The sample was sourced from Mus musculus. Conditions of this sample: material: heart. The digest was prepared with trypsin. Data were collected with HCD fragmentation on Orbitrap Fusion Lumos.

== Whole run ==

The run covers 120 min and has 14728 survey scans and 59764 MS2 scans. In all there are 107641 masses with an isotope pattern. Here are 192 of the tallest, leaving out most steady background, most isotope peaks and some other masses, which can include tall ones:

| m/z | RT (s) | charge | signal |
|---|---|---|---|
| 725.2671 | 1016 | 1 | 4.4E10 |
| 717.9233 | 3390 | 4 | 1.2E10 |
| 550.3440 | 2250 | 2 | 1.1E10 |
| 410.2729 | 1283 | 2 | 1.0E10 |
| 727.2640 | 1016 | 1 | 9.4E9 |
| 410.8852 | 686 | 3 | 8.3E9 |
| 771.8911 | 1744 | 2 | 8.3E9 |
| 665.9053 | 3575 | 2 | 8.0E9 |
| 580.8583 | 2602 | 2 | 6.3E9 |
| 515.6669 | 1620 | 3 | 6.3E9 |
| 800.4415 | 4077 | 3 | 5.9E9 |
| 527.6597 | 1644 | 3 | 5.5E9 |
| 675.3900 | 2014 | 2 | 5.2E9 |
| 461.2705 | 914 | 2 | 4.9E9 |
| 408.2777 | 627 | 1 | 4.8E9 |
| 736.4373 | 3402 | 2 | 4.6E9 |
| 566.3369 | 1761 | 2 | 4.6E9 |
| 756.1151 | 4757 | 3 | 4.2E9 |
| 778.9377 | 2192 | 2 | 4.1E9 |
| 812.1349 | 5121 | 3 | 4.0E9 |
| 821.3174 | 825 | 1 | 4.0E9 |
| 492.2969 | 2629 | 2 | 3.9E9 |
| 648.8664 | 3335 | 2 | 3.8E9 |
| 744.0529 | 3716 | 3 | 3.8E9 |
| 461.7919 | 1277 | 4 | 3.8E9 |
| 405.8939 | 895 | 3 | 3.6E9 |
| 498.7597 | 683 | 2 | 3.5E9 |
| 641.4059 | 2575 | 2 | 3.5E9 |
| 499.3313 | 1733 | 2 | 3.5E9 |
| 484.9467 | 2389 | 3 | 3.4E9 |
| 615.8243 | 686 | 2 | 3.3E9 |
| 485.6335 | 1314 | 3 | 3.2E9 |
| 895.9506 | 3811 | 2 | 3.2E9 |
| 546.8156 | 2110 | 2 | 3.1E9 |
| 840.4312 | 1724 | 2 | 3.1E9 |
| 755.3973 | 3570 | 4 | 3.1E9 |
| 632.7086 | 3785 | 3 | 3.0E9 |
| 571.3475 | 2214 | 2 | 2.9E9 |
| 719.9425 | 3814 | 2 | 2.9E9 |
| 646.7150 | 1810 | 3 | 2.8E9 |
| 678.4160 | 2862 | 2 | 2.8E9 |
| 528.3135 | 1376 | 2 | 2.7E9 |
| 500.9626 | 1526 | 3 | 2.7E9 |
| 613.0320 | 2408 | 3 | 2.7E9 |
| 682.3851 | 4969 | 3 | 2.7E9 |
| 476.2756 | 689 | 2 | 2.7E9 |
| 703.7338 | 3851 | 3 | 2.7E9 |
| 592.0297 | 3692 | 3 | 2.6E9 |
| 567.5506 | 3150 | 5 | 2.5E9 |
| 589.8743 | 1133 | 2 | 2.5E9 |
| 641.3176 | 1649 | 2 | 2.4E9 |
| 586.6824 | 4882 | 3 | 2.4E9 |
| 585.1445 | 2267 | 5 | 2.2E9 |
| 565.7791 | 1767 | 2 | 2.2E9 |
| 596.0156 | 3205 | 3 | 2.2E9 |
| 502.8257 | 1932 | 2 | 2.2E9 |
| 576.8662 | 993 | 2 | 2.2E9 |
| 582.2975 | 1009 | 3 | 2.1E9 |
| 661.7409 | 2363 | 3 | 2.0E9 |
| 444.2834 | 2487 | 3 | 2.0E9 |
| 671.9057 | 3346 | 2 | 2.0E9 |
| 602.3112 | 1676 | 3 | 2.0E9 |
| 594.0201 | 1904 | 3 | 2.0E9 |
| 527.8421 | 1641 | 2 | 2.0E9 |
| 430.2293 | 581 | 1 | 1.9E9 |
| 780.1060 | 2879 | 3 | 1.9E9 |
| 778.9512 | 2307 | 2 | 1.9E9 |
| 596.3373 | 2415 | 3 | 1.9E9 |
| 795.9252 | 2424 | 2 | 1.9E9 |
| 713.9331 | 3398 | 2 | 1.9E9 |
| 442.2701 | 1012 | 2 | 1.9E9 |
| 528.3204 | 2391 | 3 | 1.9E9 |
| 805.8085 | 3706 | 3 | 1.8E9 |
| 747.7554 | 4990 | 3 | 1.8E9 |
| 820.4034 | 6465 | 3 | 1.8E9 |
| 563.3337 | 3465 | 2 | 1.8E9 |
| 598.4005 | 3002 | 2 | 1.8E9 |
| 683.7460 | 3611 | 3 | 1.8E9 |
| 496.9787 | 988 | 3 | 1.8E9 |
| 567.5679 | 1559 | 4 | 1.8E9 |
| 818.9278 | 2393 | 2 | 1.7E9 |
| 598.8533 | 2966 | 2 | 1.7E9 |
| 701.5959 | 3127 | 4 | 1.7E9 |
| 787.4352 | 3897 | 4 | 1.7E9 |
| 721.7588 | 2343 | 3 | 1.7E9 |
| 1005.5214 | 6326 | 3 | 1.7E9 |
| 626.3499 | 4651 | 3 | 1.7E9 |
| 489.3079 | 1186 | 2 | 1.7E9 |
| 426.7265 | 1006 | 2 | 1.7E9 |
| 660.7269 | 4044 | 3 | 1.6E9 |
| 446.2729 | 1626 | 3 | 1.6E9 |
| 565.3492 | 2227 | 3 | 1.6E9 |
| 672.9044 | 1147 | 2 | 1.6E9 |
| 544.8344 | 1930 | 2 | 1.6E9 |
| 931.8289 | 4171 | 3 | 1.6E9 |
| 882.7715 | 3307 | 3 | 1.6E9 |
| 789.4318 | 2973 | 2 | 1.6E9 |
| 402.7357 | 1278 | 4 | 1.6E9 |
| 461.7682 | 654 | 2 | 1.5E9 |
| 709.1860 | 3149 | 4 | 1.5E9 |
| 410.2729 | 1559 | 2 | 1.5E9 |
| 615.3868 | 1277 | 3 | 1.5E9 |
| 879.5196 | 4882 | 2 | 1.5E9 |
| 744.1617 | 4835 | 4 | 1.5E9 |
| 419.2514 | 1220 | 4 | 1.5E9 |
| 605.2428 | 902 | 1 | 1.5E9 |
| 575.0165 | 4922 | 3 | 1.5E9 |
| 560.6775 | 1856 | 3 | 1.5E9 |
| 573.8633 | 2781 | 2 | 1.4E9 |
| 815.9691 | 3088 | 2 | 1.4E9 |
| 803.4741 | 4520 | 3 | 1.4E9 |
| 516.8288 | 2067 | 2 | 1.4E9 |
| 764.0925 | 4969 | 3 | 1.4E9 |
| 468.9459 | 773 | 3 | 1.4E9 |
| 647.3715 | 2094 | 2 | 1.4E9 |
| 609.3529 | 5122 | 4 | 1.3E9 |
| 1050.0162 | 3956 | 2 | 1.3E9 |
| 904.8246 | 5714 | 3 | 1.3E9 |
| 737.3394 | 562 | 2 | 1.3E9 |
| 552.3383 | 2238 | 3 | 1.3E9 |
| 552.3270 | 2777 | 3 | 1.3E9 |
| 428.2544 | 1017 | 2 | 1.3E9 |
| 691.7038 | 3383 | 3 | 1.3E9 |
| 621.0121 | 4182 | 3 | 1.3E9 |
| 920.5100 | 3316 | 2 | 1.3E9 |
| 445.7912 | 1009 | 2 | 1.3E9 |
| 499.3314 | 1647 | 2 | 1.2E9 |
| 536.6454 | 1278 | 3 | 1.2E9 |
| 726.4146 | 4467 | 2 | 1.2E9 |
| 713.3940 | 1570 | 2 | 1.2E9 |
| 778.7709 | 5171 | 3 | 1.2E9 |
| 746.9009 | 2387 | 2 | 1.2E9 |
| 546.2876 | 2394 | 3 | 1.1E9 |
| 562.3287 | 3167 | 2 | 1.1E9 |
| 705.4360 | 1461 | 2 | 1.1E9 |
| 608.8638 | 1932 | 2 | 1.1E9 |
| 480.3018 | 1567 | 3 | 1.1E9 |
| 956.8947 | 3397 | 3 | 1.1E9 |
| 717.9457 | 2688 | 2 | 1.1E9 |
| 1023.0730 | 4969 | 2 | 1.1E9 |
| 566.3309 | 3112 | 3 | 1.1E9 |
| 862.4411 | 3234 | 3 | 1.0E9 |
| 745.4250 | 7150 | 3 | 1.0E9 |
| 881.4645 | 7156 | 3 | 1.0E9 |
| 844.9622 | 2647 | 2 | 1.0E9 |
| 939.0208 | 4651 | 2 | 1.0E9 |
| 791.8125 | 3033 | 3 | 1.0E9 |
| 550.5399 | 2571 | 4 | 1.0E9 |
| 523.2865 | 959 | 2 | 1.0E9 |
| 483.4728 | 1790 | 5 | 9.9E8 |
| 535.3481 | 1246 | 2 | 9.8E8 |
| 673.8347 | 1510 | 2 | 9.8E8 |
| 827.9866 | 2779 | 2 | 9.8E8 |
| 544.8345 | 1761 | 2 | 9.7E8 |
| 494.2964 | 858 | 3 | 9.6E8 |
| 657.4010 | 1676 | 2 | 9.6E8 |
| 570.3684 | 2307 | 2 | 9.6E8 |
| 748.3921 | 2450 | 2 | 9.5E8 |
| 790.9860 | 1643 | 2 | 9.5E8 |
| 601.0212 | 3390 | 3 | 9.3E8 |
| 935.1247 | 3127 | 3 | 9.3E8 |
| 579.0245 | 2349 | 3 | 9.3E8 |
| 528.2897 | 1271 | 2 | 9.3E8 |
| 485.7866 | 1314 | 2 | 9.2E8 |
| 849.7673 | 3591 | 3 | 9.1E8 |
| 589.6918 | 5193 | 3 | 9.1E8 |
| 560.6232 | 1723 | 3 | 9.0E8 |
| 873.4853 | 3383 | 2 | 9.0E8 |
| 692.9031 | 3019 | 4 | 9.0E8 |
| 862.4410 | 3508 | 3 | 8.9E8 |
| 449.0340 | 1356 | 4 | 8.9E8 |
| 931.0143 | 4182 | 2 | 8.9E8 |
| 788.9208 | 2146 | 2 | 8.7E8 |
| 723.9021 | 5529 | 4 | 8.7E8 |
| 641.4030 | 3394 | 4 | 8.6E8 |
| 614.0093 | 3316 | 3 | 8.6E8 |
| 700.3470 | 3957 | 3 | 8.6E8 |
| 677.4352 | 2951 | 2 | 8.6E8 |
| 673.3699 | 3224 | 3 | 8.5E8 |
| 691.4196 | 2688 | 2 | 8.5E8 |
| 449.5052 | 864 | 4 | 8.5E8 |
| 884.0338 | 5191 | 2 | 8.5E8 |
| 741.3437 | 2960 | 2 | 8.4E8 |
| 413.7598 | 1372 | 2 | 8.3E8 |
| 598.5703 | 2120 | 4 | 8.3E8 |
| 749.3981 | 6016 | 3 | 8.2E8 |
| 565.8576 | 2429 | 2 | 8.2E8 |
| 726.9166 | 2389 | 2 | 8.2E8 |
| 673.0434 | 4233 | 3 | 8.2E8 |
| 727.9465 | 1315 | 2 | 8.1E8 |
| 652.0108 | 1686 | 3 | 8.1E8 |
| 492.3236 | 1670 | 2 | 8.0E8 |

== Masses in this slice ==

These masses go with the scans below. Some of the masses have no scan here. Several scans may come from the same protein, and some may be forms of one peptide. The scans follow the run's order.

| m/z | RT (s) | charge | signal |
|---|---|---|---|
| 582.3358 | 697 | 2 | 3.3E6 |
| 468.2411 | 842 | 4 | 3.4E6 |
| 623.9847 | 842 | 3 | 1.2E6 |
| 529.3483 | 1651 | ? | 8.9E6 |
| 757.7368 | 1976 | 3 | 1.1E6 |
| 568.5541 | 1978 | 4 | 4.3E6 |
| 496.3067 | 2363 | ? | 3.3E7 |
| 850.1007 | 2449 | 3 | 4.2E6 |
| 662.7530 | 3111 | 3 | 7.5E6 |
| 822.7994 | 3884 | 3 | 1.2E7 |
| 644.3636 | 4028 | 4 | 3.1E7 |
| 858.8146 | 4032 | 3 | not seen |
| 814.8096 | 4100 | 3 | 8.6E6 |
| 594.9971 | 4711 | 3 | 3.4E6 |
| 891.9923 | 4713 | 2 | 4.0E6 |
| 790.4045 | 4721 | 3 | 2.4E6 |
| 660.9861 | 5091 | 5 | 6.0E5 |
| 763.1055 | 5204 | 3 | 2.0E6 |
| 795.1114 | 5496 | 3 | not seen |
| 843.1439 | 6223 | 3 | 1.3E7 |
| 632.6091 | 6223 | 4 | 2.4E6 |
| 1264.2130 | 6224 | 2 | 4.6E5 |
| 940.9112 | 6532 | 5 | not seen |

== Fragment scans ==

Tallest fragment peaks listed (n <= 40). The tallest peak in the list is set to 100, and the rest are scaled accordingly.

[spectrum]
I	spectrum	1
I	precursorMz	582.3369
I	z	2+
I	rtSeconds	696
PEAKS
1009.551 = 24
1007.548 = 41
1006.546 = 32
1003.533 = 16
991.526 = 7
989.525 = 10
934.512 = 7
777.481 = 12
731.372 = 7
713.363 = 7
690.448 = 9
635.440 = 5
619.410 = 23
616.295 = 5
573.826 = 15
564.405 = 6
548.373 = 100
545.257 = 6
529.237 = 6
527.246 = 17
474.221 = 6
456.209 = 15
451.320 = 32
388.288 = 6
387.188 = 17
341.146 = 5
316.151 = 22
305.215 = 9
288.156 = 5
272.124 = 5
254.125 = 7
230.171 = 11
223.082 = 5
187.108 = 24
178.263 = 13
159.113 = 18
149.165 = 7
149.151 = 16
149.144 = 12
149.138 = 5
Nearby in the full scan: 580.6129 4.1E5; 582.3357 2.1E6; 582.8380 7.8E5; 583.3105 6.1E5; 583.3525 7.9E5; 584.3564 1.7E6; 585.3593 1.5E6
Peak annotations:
451.32: y1
564.41: y2
635.44: y3
529.24: b4
713.36: b6
254.13: b2-NH3
573.83: precursor-NH3++
305.22: cleaved tag
Leading candidate: NREEAIK(tmtpro)
Estimated probability: 55%
Also possible: n/a
Source protein: Myosin-9 (Myh9, Q8VDD5), if the peptide is right

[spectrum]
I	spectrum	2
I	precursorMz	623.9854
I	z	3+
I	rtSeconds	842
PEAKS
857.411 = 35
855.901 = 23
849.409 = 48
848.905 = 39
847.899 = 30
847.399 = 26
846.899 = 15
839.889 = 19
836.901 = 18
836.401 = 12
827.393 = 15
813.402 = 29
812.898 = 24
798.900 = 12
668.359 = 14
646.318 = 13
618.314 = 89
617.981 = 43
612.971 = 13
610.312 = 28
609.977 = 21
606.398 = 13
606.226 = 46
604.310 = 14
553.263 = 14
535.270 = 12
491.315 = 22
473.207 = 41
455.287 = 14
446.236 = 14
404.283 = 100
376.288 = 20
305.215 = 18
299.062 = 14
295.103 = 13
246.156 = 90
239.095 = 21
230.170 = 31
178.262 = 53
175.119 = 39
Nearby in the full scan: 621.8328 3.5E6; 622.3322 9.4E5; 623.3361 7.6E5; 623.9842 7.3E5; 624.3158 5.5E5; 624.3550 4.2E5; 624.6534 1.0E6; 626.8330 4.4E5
Peak annotations:
175.12: y1
246.16: y2
446.24: y4
646.32: y6
668.36: b3
812.90: b11++
604.31: b7-NH3++
617.98: precursor-H2O+++
618.31: precursor-NH3+++
305.22: cleaved tag
813.40: b11++ isotope
Leading candidate: (tmtpro)-YAEERDRAEAEAR
Estimated probability: 90%
Also possible: n/a
Source protein: Myosin-9 (Myh9, Q8VDD5) (or a close relative)

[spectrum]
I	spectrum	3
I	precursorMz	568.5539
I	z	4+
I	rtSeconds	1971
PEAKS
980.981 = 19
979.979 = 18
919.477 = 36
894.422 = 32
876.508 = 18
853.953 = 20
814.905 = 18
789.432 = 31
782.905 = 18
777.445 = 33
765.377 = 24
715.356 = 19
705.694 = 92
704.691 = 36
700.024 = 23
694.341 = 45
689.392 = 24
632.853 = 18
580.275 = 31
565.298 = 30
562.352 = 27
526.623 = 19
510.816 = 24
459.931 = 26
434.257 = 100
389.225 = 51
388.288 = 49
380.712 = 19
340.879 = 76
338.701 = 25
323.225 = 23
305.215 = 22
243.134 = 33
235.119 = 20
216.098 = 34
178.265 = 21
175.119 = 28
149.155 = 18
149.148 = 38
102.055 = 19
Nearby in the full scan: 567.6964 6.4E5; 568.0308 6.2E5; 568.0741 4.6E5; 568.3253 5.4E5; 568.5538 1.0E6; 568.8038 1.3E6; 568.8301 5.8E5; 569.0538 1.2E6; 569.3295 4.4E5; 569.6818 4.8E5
Peak annotations:
175.12: y1
510.82: y5++
340.88: y5+++
632.85: y7++
689.39: y8++
459.93: y8+++
789.43: y10++
526.62: y10+++
853.95: y11++
919.48: y12++
434.26: b1
565.30: b2
694.34: b3
765.38: b4
894.42: b5
243.13: internal EL
102.06: imm. E
305.22: cleaved tag
Leading candidate: (tmtpro)-EMEAELEDERK(tmtpro)QR
Estimated probability: 99%
Also possible: n/a
Source protein: Myosin-9 (Myh9, Q8VDD5)

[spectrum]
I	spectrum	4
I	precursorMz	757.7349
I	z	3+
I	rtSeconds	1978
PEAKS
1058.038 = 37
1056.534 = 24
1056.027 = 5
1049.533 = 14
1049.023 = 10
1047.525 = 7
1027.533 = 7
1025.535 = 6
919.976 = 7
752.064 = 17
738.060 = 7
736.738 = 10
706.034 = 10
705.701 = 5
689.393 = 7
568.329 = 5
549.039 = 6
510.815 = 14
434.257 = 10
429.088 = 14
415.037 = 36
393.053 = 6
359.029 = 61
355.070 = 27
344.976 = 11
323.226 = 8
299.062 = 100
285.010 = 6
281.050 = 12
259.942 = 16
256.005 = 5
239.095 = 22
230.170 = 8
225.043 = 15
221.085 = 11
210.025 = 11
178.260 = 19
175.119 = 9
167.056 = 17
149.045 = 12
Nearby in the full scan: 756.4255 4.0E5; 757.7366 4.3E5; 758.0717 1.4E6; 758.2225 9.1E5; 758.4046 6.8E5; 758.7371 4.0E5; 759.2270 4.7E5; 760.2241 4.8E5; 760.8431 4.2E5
Same neutral mass as scan 3, at another charge and at about the same time. The peaks in common include scan 3's b1, y1, y5++ and y8++.
Peak annotations:
175.12: y1
510.82: y5++
568.33: y6++
689.39: y8++
434.26: b1
752.06: precursor-NH3+++
Leading candidate: (tmtpro)-EMEAELEDERK(tmtpro)QR
Estimated probability: 90%
Also possible: n/a
Source protein: Myosin-9 (Myh9, Q8VDD5)

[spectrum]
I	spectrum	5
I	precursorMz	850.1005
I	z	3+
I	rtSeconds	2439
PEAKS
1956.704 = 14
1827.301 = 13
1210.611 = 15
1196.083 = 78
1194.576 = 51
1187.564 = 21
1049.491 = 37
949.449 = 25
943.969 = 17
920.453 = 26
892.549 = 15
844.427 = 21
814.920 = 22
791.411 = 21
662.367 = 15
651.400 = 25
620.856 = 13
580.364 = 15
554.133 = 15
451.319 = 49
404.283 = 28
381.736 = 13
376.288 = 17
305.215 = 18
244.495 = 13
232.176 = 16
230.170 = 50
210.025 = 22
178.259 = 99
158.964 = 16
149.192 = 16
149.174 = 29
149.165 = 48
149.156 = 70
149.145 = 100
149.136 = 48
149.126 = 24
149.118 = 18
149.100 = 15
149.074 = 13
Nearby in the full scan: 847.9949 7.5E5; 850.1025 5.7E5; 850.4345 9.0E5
Peak annotations:
451.32: y1
580.36: y2
651.40: y3
892.55: y5
814.92: y10++
943.97: y12++
404.28: b1
662.37: b3
791.41: b4
920.45: b5
1049.49: b6
949.45: b12++
376.29: a1
844.43: precursor-NH3+++
305.22: cleaved tag
Leading candidate: (tmtpro)-VEEEEERC(cam)QYLQAEK(tmtpro)
Estimated probability: 98%
Also possible: n/a
Source protein: Myosin-9 (Myh9, Q8VDD5)

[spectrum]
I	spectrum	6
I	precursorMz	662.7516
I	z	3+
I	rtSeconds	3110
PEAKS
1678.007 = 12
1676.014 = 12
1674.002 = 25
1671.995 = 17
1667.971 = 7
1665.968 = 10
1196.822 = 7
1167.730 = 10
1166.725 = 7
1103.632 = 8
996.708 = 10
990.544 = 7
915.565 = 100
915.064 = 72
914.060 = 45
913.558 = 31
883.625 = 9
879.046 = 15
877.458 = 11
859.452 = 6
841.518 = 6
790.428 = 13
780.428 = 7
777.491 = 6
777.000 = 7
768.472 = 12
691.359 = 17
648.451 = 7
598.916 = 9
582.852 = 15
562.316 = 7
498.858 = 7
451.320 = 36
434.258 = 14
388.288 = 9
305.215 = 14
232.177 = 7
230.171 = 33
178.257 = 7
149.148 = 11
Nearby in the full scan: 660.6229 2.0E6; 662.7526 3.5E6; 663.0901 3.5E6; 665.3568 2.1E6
Peak annotations:
451.32: y1
883.63: y2
996.71: y3
498.86: y3++
1196.82: y5
598.92: y5++
648.45: y6++
777.00: y8++
434.26: b1
562.32: b2
691.36: b3
790.43: b4
877.46: b5
990.54: b6
1103.63: b7
768.47: b8++
859.45: b5-H2O
305.22: cleaved tag
Leading candidate: (tmtpro)-EQEVSILK(tmtpro)K(tmtpro)
Estimated probability: 99%
Also possible: n/a
Source protein: Myosin-9 (Myh9, Q8VDD5)

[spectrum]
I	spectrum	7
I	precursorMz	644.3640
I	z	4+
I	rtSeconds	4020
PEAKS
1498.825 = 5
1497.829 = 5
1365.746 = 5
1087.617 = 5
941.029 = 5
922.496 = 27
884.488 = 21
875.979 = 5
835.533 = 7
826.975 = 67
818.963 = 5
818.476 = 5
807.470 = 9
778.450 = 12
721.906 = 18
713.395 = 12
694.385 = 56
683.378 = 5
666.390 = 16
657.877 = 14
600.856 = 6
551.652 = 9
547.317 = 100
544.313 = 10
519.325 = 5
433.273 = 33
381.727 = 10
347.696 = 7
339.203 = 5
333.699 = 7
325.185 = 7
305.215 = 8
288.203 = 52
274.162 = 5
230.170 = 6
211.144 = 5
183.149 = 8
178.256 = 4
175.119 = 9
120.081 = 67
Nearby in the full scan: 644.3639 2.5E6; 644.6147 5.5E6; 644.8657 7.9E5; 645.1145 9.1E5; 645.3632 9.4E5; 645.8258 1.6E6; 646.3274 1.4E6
Peak annotations:
175.12: y1
288.20: y2
835.53: y4
1087.62: y6
544.31: y6++
600.86: y7++
657.88: y8++
721.91: y9++
778.45: y10++
826.98: y11++
551.65: y11+++
884.49: y12++
941.03: y13++
433.27: b1
547.32: b2
694.39: b3
807.47: b4
922.50: b5
713.40: y9-NH3++
875.98: y12-NH3++
519.33: a2
666.39: a3
183.15: internal PL-CO
211.14: internal PL
339.20: internal PLQ
120.08: imm. F
305.22: cleaved tag
Leading candidate: (tmtpro)-QNFIDPLQNLHDK(tmtpro)DLR
Estimated probability: 99%
Also possible: n/a
Source protein: Endophilin-A1 (Sh3gl2, Q62420)

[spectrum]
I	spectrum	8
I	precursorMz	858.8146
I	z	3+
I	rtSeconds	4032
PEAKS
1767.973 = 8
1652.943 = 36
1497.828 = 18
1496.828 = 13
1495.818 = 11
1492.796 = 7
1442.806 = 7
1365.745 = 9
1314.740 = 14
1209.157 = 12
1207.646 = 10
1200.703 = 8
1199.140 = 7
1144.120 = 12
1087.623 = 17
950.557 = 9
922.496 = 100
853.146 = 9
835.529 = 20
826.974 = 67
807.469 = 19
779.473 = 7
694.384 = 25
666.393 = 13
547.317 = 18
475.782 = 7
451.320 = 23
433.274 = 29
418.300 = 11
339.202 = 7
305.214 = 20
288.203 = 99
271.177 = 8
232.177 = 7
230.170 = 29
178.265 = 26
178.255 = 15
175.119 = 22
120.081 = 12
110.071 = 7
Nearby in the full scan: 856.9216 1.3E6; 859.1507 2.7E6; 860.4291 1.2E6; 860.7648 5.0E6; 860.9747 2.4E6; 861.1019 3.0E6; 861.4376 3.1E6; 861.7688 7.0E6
Same neutral mass as scan 7, at another charge and at about the same time. The peaks in common include scan 7's b3, b4, b5, y1, y2, y4, y6 and y11++.
Peak annotations:
175.12: y1
288.20: y2
835.53: y4
950.56: y5
475.78: y5++
1087.62: y6
1200.70: y7
1314.74: y8
1442.81: y9
1652.94: y11
826.97: y11++
1767.97: y12
433.27: b1
547.32: b2
694.38: b3
807.47: b4
922.50: b5
1144.12: b14++
271.18: y2-NH3
666.39: a3
779.47: a4
853.15: precursor-NH3+++
339.20: internal PLQ
110.07: imm. H
120.08: imm. F
305.21: cleaved tag
Leading candidate: (tmtpro)-QNFIDPLQNLHDK(tmtpro)DLR
Estimated probability: 99%
Also possible: n/a
Source protein: Endophilin-A1 (Sh3gl2, Q62420)

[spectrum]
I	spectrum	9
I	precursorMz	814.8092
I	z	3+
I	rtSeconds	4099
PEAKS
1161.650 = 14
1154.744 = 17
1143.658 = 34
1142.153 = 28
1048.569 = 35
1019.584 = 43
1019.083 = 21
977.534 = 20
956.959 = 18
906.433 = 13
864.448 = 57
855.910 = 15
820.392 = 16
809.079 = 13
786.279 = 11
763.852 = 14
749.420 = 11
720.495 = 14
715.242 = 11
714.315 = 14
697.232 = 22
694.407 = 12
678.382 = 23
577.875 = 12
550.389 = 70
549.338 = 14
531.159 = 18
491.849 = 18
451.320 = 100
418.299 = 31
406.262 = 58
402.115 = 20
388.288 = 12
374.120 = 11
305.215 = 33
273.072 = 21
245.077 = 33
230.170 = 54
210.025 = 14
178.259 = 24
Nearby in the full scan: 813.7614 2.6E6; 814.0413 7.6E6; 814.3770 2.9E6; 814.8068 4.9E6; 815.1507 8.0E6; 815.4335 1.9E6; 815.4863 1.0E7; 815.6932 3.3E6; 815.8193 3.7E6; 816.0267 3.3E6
Peak annotations:
451.32: y1
694.41: y3
1019.08: y12++
406.26: b1
305.22: cleaved tag
1019.58: y12++ isotope
Leading candidate: (tmtpro)-TPPTMEEILK(tmtpro)NEK(tmtpro)
Estimated probability: 90%
Also possible: n/a
Source protein: NADH dehydrogenase [ubiquinone] 1 alpha subcomplex assembly factor 2 (Ndufaf2, Q59J78)

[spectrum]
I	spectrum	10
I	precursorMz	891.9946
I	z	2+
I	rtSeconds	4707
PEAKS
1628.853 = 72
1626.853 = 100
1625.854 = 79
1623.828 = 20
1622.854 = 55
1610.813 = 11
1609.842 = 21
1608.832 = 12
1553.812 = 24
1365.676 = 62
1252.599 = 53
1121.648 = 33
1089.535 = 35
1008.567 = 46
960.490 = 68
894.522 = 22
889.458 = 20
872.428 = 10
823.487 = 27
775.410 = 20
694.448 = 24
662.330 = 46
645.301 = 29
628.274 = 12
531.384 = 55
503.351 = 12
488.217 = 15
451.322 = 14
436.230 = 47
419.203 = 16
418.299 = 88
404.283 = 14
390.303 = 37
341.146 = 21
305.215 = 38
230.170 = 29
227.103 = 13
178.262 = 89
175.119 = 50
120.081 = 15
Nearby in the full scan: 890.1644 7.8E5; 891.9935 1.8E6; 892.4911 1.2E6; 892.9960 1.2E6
Peak annotations:
175.12: y1
436.23: y3
662.33: y5
775.41: y6
889.46: y7
960.49: y8
1089.54: y9
1252.60: y10
1365.68: y11
418.30: b1
531.38: b2
694.45: b3
823.49: b4
894.52: b5
1008.57: b6
1121.65: b7
419.20: y3-NH3
645.30: y5-NH3
872.43: y7-NH3
390.30: a1
227.10: internal PE
341.15: internal PEN
488.22: internal PENF
120.08: imm. F
305.22: cleaved tag
Leading candidate: (tmtpro)-LLYEANLPENFR
Estimated probability: 99%
Also possible: n/a
Source protein: Stromal membrane-associated protein 1 (Smap1, Q91VZ6)

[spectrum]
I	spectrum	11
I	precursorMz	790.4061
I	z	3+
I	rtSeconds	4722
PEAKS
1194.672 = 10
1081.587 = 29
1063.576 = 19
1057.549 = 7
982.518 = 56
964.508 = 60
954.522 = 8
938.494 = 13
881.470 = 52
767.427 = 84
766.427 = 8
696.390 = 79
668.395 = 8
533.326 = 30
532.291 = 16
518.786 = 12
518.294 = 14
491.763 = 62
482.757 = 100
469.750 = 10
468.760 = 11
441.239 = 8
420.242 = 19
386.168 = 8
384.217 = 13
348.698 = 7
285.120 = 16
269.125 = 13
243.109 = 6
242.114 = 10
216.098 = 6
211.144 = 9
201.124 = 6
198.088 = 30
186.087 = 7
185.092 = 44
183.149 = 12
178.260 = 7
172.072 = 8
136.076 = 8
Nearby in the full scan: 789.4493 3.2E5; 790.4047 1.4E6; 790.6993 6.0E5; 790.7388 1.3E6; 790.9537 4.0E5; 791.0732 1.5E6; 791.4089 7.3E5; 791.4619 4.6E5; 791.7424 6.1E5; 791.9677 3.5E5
Peak annotations: none made
Leading candidate: not identified

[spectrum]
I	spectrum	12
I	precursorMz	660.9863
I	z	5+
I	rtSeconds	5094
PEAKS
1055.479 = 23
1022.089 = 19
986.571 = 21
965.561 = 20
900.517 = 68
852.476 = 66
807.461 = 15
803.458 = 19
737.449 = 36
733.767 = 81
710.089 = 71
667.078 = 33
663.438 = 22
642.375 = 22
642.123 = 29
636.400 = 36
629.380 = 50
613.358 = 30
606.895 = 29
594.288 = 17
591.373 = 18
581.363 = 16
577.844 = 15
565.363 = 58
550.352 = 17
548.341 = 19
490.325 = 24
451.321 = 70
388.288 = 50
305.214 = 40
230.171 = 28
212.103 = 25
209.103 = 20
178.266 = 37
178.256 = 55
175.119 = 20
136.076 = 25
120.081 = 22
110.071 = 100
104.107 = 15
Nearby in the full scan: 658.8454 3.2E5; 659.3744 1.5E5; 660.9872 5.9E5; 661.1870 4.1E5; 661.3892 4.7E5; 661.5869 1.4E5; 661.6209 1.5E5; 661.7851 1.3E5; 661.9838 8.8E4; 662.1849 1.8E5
Peak annotations:
451.32: y1
565.36: y2
636.40: y3
737.45: y4
852.48: y5
965.56: y6
490.33: b3++
613.36: b5++
629.38: b8+++
667.08: b9+++
710.09: b10+++
733.77: b11+++
548.34: y2-NH3
209.10: internal AH
110.07: imm. H
305.21: cleaved tag
Leading candidate: (tmtpro)-K(tmtpro)LEMDLK(tmtpro)DLEAHIDTANK(tmtpro)
Estimated probability: 99%
Also possible: n/a
Source protein: Myosin-9 (Myh9, Q8VDD5)

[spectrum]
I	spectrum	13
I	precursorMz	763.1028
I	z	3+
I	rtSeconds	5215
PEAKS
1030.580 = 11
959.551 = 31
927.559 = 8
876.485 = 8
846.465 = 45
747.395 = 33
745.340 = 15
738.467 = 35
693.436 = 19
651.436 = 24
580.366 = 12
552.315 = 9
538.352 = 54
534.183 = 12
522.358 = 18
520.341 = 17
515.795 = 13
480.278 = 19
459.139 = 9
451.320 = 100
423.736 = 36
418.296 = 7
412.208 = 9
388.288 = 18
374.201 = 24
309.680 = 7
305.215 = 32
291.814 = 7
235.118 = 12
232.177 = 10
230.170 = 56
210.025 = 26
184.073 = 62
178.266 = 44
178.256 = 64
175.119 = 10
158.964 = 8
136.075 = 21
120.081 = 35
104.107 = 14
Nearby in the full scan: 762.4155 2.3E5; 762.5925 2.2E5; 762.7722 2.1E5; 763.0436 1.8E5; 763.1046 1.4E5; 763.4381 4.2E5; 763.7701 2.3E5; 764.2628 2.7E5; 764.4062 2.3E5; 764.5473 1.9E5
Peak annotations:
451.32: y1
538.35: y2
651.44: y3
738.47: y4
747.40: b4
846.47: b5
959.55: b6
1030.58: b7
520.34: y2-H2O
120.08: imm. F
305.22: cleaved tag
Leading candidate: (tmtpro)-NAQEVLASDGFLSLSK(tmtpro)
Estimated probability: 99%
Also possible: n/a
Source protein: BTB/POZ domain-containing protein 9 (Btbd9, Q8C726)

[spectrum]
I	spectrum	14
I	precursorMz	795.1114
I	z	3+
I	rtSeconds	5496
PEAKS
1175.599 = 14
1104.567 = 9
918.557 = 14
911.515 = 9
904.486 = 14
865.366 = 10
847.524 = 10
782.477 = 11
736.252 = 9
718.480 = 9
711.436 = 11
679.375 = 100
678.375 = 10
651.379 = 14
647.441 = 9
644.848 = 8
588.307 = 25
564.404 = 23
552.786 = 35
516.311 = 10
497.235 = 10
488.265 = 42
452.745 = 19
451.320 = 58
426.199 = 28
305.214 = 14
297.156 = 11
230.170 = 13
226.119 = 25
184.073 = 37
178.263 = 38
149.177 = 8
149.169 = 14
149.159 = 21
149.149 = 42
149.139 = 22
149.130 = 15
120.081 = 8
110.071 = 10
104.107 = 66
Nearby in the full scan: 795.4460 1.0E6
Peak annotations:
451.32: y1
564.40: y2
711.44: y3
782.48: y4
911.52: y5
516.31: b3
679.38: b4
904.49: b6
1104.57: b8
1175.60: b9
647.44: y3-CH4SO
718.48: y4-CH4SO
847.52: y5-CH4SO
918.56: y6-CH4SO
651.38: a4
297.16: internal PQA
426.20: internal PQAE
497.24: internal PQAEA
305.21: cleaved tag
Leading candidate: (tmtpro)-GPGYPQAEALLAEAM(ox)LK(tmtpro)
Estimated probability: 99%
Also possible: n/a
Source protein: Endophilin-A1 (Sh3gl2, Q62420)

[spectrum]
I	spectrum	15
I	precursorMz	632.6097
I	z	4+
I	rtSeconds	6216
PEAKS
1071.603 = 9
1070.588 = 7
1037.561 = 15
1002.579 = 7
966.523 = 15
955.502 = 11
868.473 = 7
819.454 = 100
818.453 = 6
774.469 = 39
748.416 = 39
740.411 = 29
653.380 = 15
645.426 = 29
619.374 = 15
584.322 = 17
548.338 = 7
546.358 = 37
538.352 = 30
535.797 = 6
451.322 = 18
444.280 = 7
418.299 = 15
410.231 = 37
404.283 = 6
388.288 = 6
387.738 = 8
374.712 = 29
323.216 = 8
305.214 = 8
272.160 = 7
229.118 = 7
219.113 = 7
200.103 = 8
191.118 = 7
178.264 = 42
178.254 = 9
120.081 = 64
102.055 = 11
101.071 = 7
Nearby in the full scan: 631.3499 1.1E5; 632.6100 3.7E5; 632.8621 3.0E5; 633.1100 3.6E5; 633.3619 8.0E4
Peak annotations:
451.32: y1
538.35: y2
653.38: y3
740.41: y4
868.47: y5
955.50: y6
418.30: b1
546.36: b2
645.43: b3
774.47: b4
1002.58: b6
1071.60: b7-H2O
272.16: internal TGL
101.07: imm. Q
102.06: imm. E
305.21: cleaved tag
Leading candidate: (tmtpro)-LQVELDSVTGLLSQSDSK(tmtpro)
Estimated probability: 99%
Also possible: n/a
Source protein: Myosin-9 (Myh9, Q8VDD5)

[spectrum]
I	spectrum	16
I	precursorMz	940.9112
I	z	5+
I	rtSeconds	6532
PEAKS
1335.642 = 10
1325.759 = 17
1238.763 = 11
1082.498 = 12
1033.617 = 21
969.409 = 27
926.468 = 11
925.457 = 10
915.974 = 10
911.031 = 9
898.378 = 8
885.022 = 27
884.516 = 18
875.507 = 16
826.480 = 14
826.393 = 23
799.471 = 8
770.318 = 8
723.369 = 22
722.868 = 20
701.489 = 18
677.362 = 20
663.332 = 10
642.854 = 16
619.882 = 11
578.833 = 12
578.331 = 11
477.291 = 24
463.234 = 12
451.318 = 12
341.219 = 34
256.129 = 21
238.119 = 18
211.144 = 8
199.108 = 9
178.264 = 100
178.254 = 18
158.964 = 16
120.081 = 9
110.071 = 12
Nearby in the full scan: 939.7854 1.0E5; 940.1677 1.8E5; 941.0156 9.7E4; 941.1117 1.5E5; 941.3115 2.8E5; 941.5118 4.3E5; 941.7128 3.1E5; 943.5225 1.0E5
Peak annotations: none made
Leading candidate: unidentified

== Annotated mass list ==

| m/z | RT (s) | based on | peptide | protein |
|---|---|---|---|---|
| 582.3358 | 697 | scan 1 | NREEAIK(tmtpro) (uncertain) | Myh9, if the peptide is right |
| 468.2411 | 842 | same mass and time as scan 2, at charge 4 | (tmtpro)-YAEERDRAEAEAR | Myh9 (or a close relative) |
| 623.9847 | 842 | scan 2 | (tmtpro)-YAEERDRAEAEAR | Myh9 (or a close relative) |
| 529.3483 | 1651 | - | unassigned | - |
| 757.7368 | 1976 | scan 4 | (tmtpro)-EMEAELEDERK(tmtpro)QR | Myh9 |
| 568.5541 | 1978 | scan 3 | (tmtpro)-EMEAELEDERK(tmtpro)QR | Myh9 |
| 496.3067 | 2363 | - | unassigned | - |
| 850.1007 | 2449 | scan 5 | (tmtpro)-VEEEEERC(cam)QYLQAEK(tmtpro) | Myh9 |
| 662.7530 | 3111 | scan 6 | (tmtpro)-EQEVSILK(tmtpro)K(tmtpro) | Myh9 |
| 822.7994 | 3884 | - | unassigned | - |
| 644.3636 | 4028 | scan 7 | (tmtpro)-QNFIDPLQNLHDK(tmtpro)DLR | Sh3gl2 |
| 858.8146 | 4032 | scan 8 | (tmtpro)-QNFIDPLQNLHDK(tmtpro)DLR | Sh3gl2 |
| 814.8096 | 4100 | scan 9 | (tmtpro)-TPPTMEEILK(tmtpro)NEK(tmtpro) | Ndufaf2 |
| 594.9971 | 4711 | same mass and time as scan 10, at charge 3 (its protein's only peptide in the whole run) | (tmtpro)-LLYEANLPENFR | Smap1 (rests on one peptide) |
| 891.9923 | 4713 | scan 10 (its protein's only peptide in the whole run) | (tmtpro)-LLYEANLPENFR | Smap1 (rests on one peptide) |
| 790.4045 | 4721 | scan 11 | unassigned | - |
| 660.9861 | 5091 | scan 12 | (tmtpro)-K(tmtpro)LEMDLK(tmtpro)DLEAHIDTANK(tmtpro) | Myh9 |
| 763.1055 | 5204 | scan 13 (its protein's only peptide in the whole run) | (tmtpro)-NAQEVLASDGFLSLSK(tmtpro) | Btbd9 (rests on one peptide) |
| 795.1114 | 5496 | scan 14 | (tmtpro)-GPGYPQAEALLAEAM(ox)LK(tmtpro) | Sh3gl2 |
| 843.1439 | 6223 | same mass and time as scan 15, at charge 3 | (tmtpro)-LQVELDSVTGLLSQSDSK(tmtpro) | Myh9 |
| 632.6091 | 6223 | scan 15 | (tmtpro)-LQVELDSVTGLLSQSDSK(tmtpro) | Myh9 |
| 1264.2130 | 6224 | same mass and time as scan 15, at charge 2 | (tmtpro)-LQVELDSVTGLLSQSDSK(tmtpro) | Myh9 |
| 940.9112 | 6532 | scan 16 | unassigned | - |

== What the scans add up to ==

- Scans 2, 3, 4, 5, 6, 12 and 15: 6 peptides of Myosin-9 (Myh9, Q8VDD5). These scans cover residues 924-938, 1166-1174, 1278-1295, 1460-1472, 1593-1605 and 1614-1631 of its 1960 residues. 1 of the peptides could also come from a close relative. Scan 1 may belong here too.
- Scans 7, 8 and 14: 2 peptides of Endophilin-A1 (Sh3gl2, Q62420). These scans cover residues 83-99 and 137-152 of its 352 residues.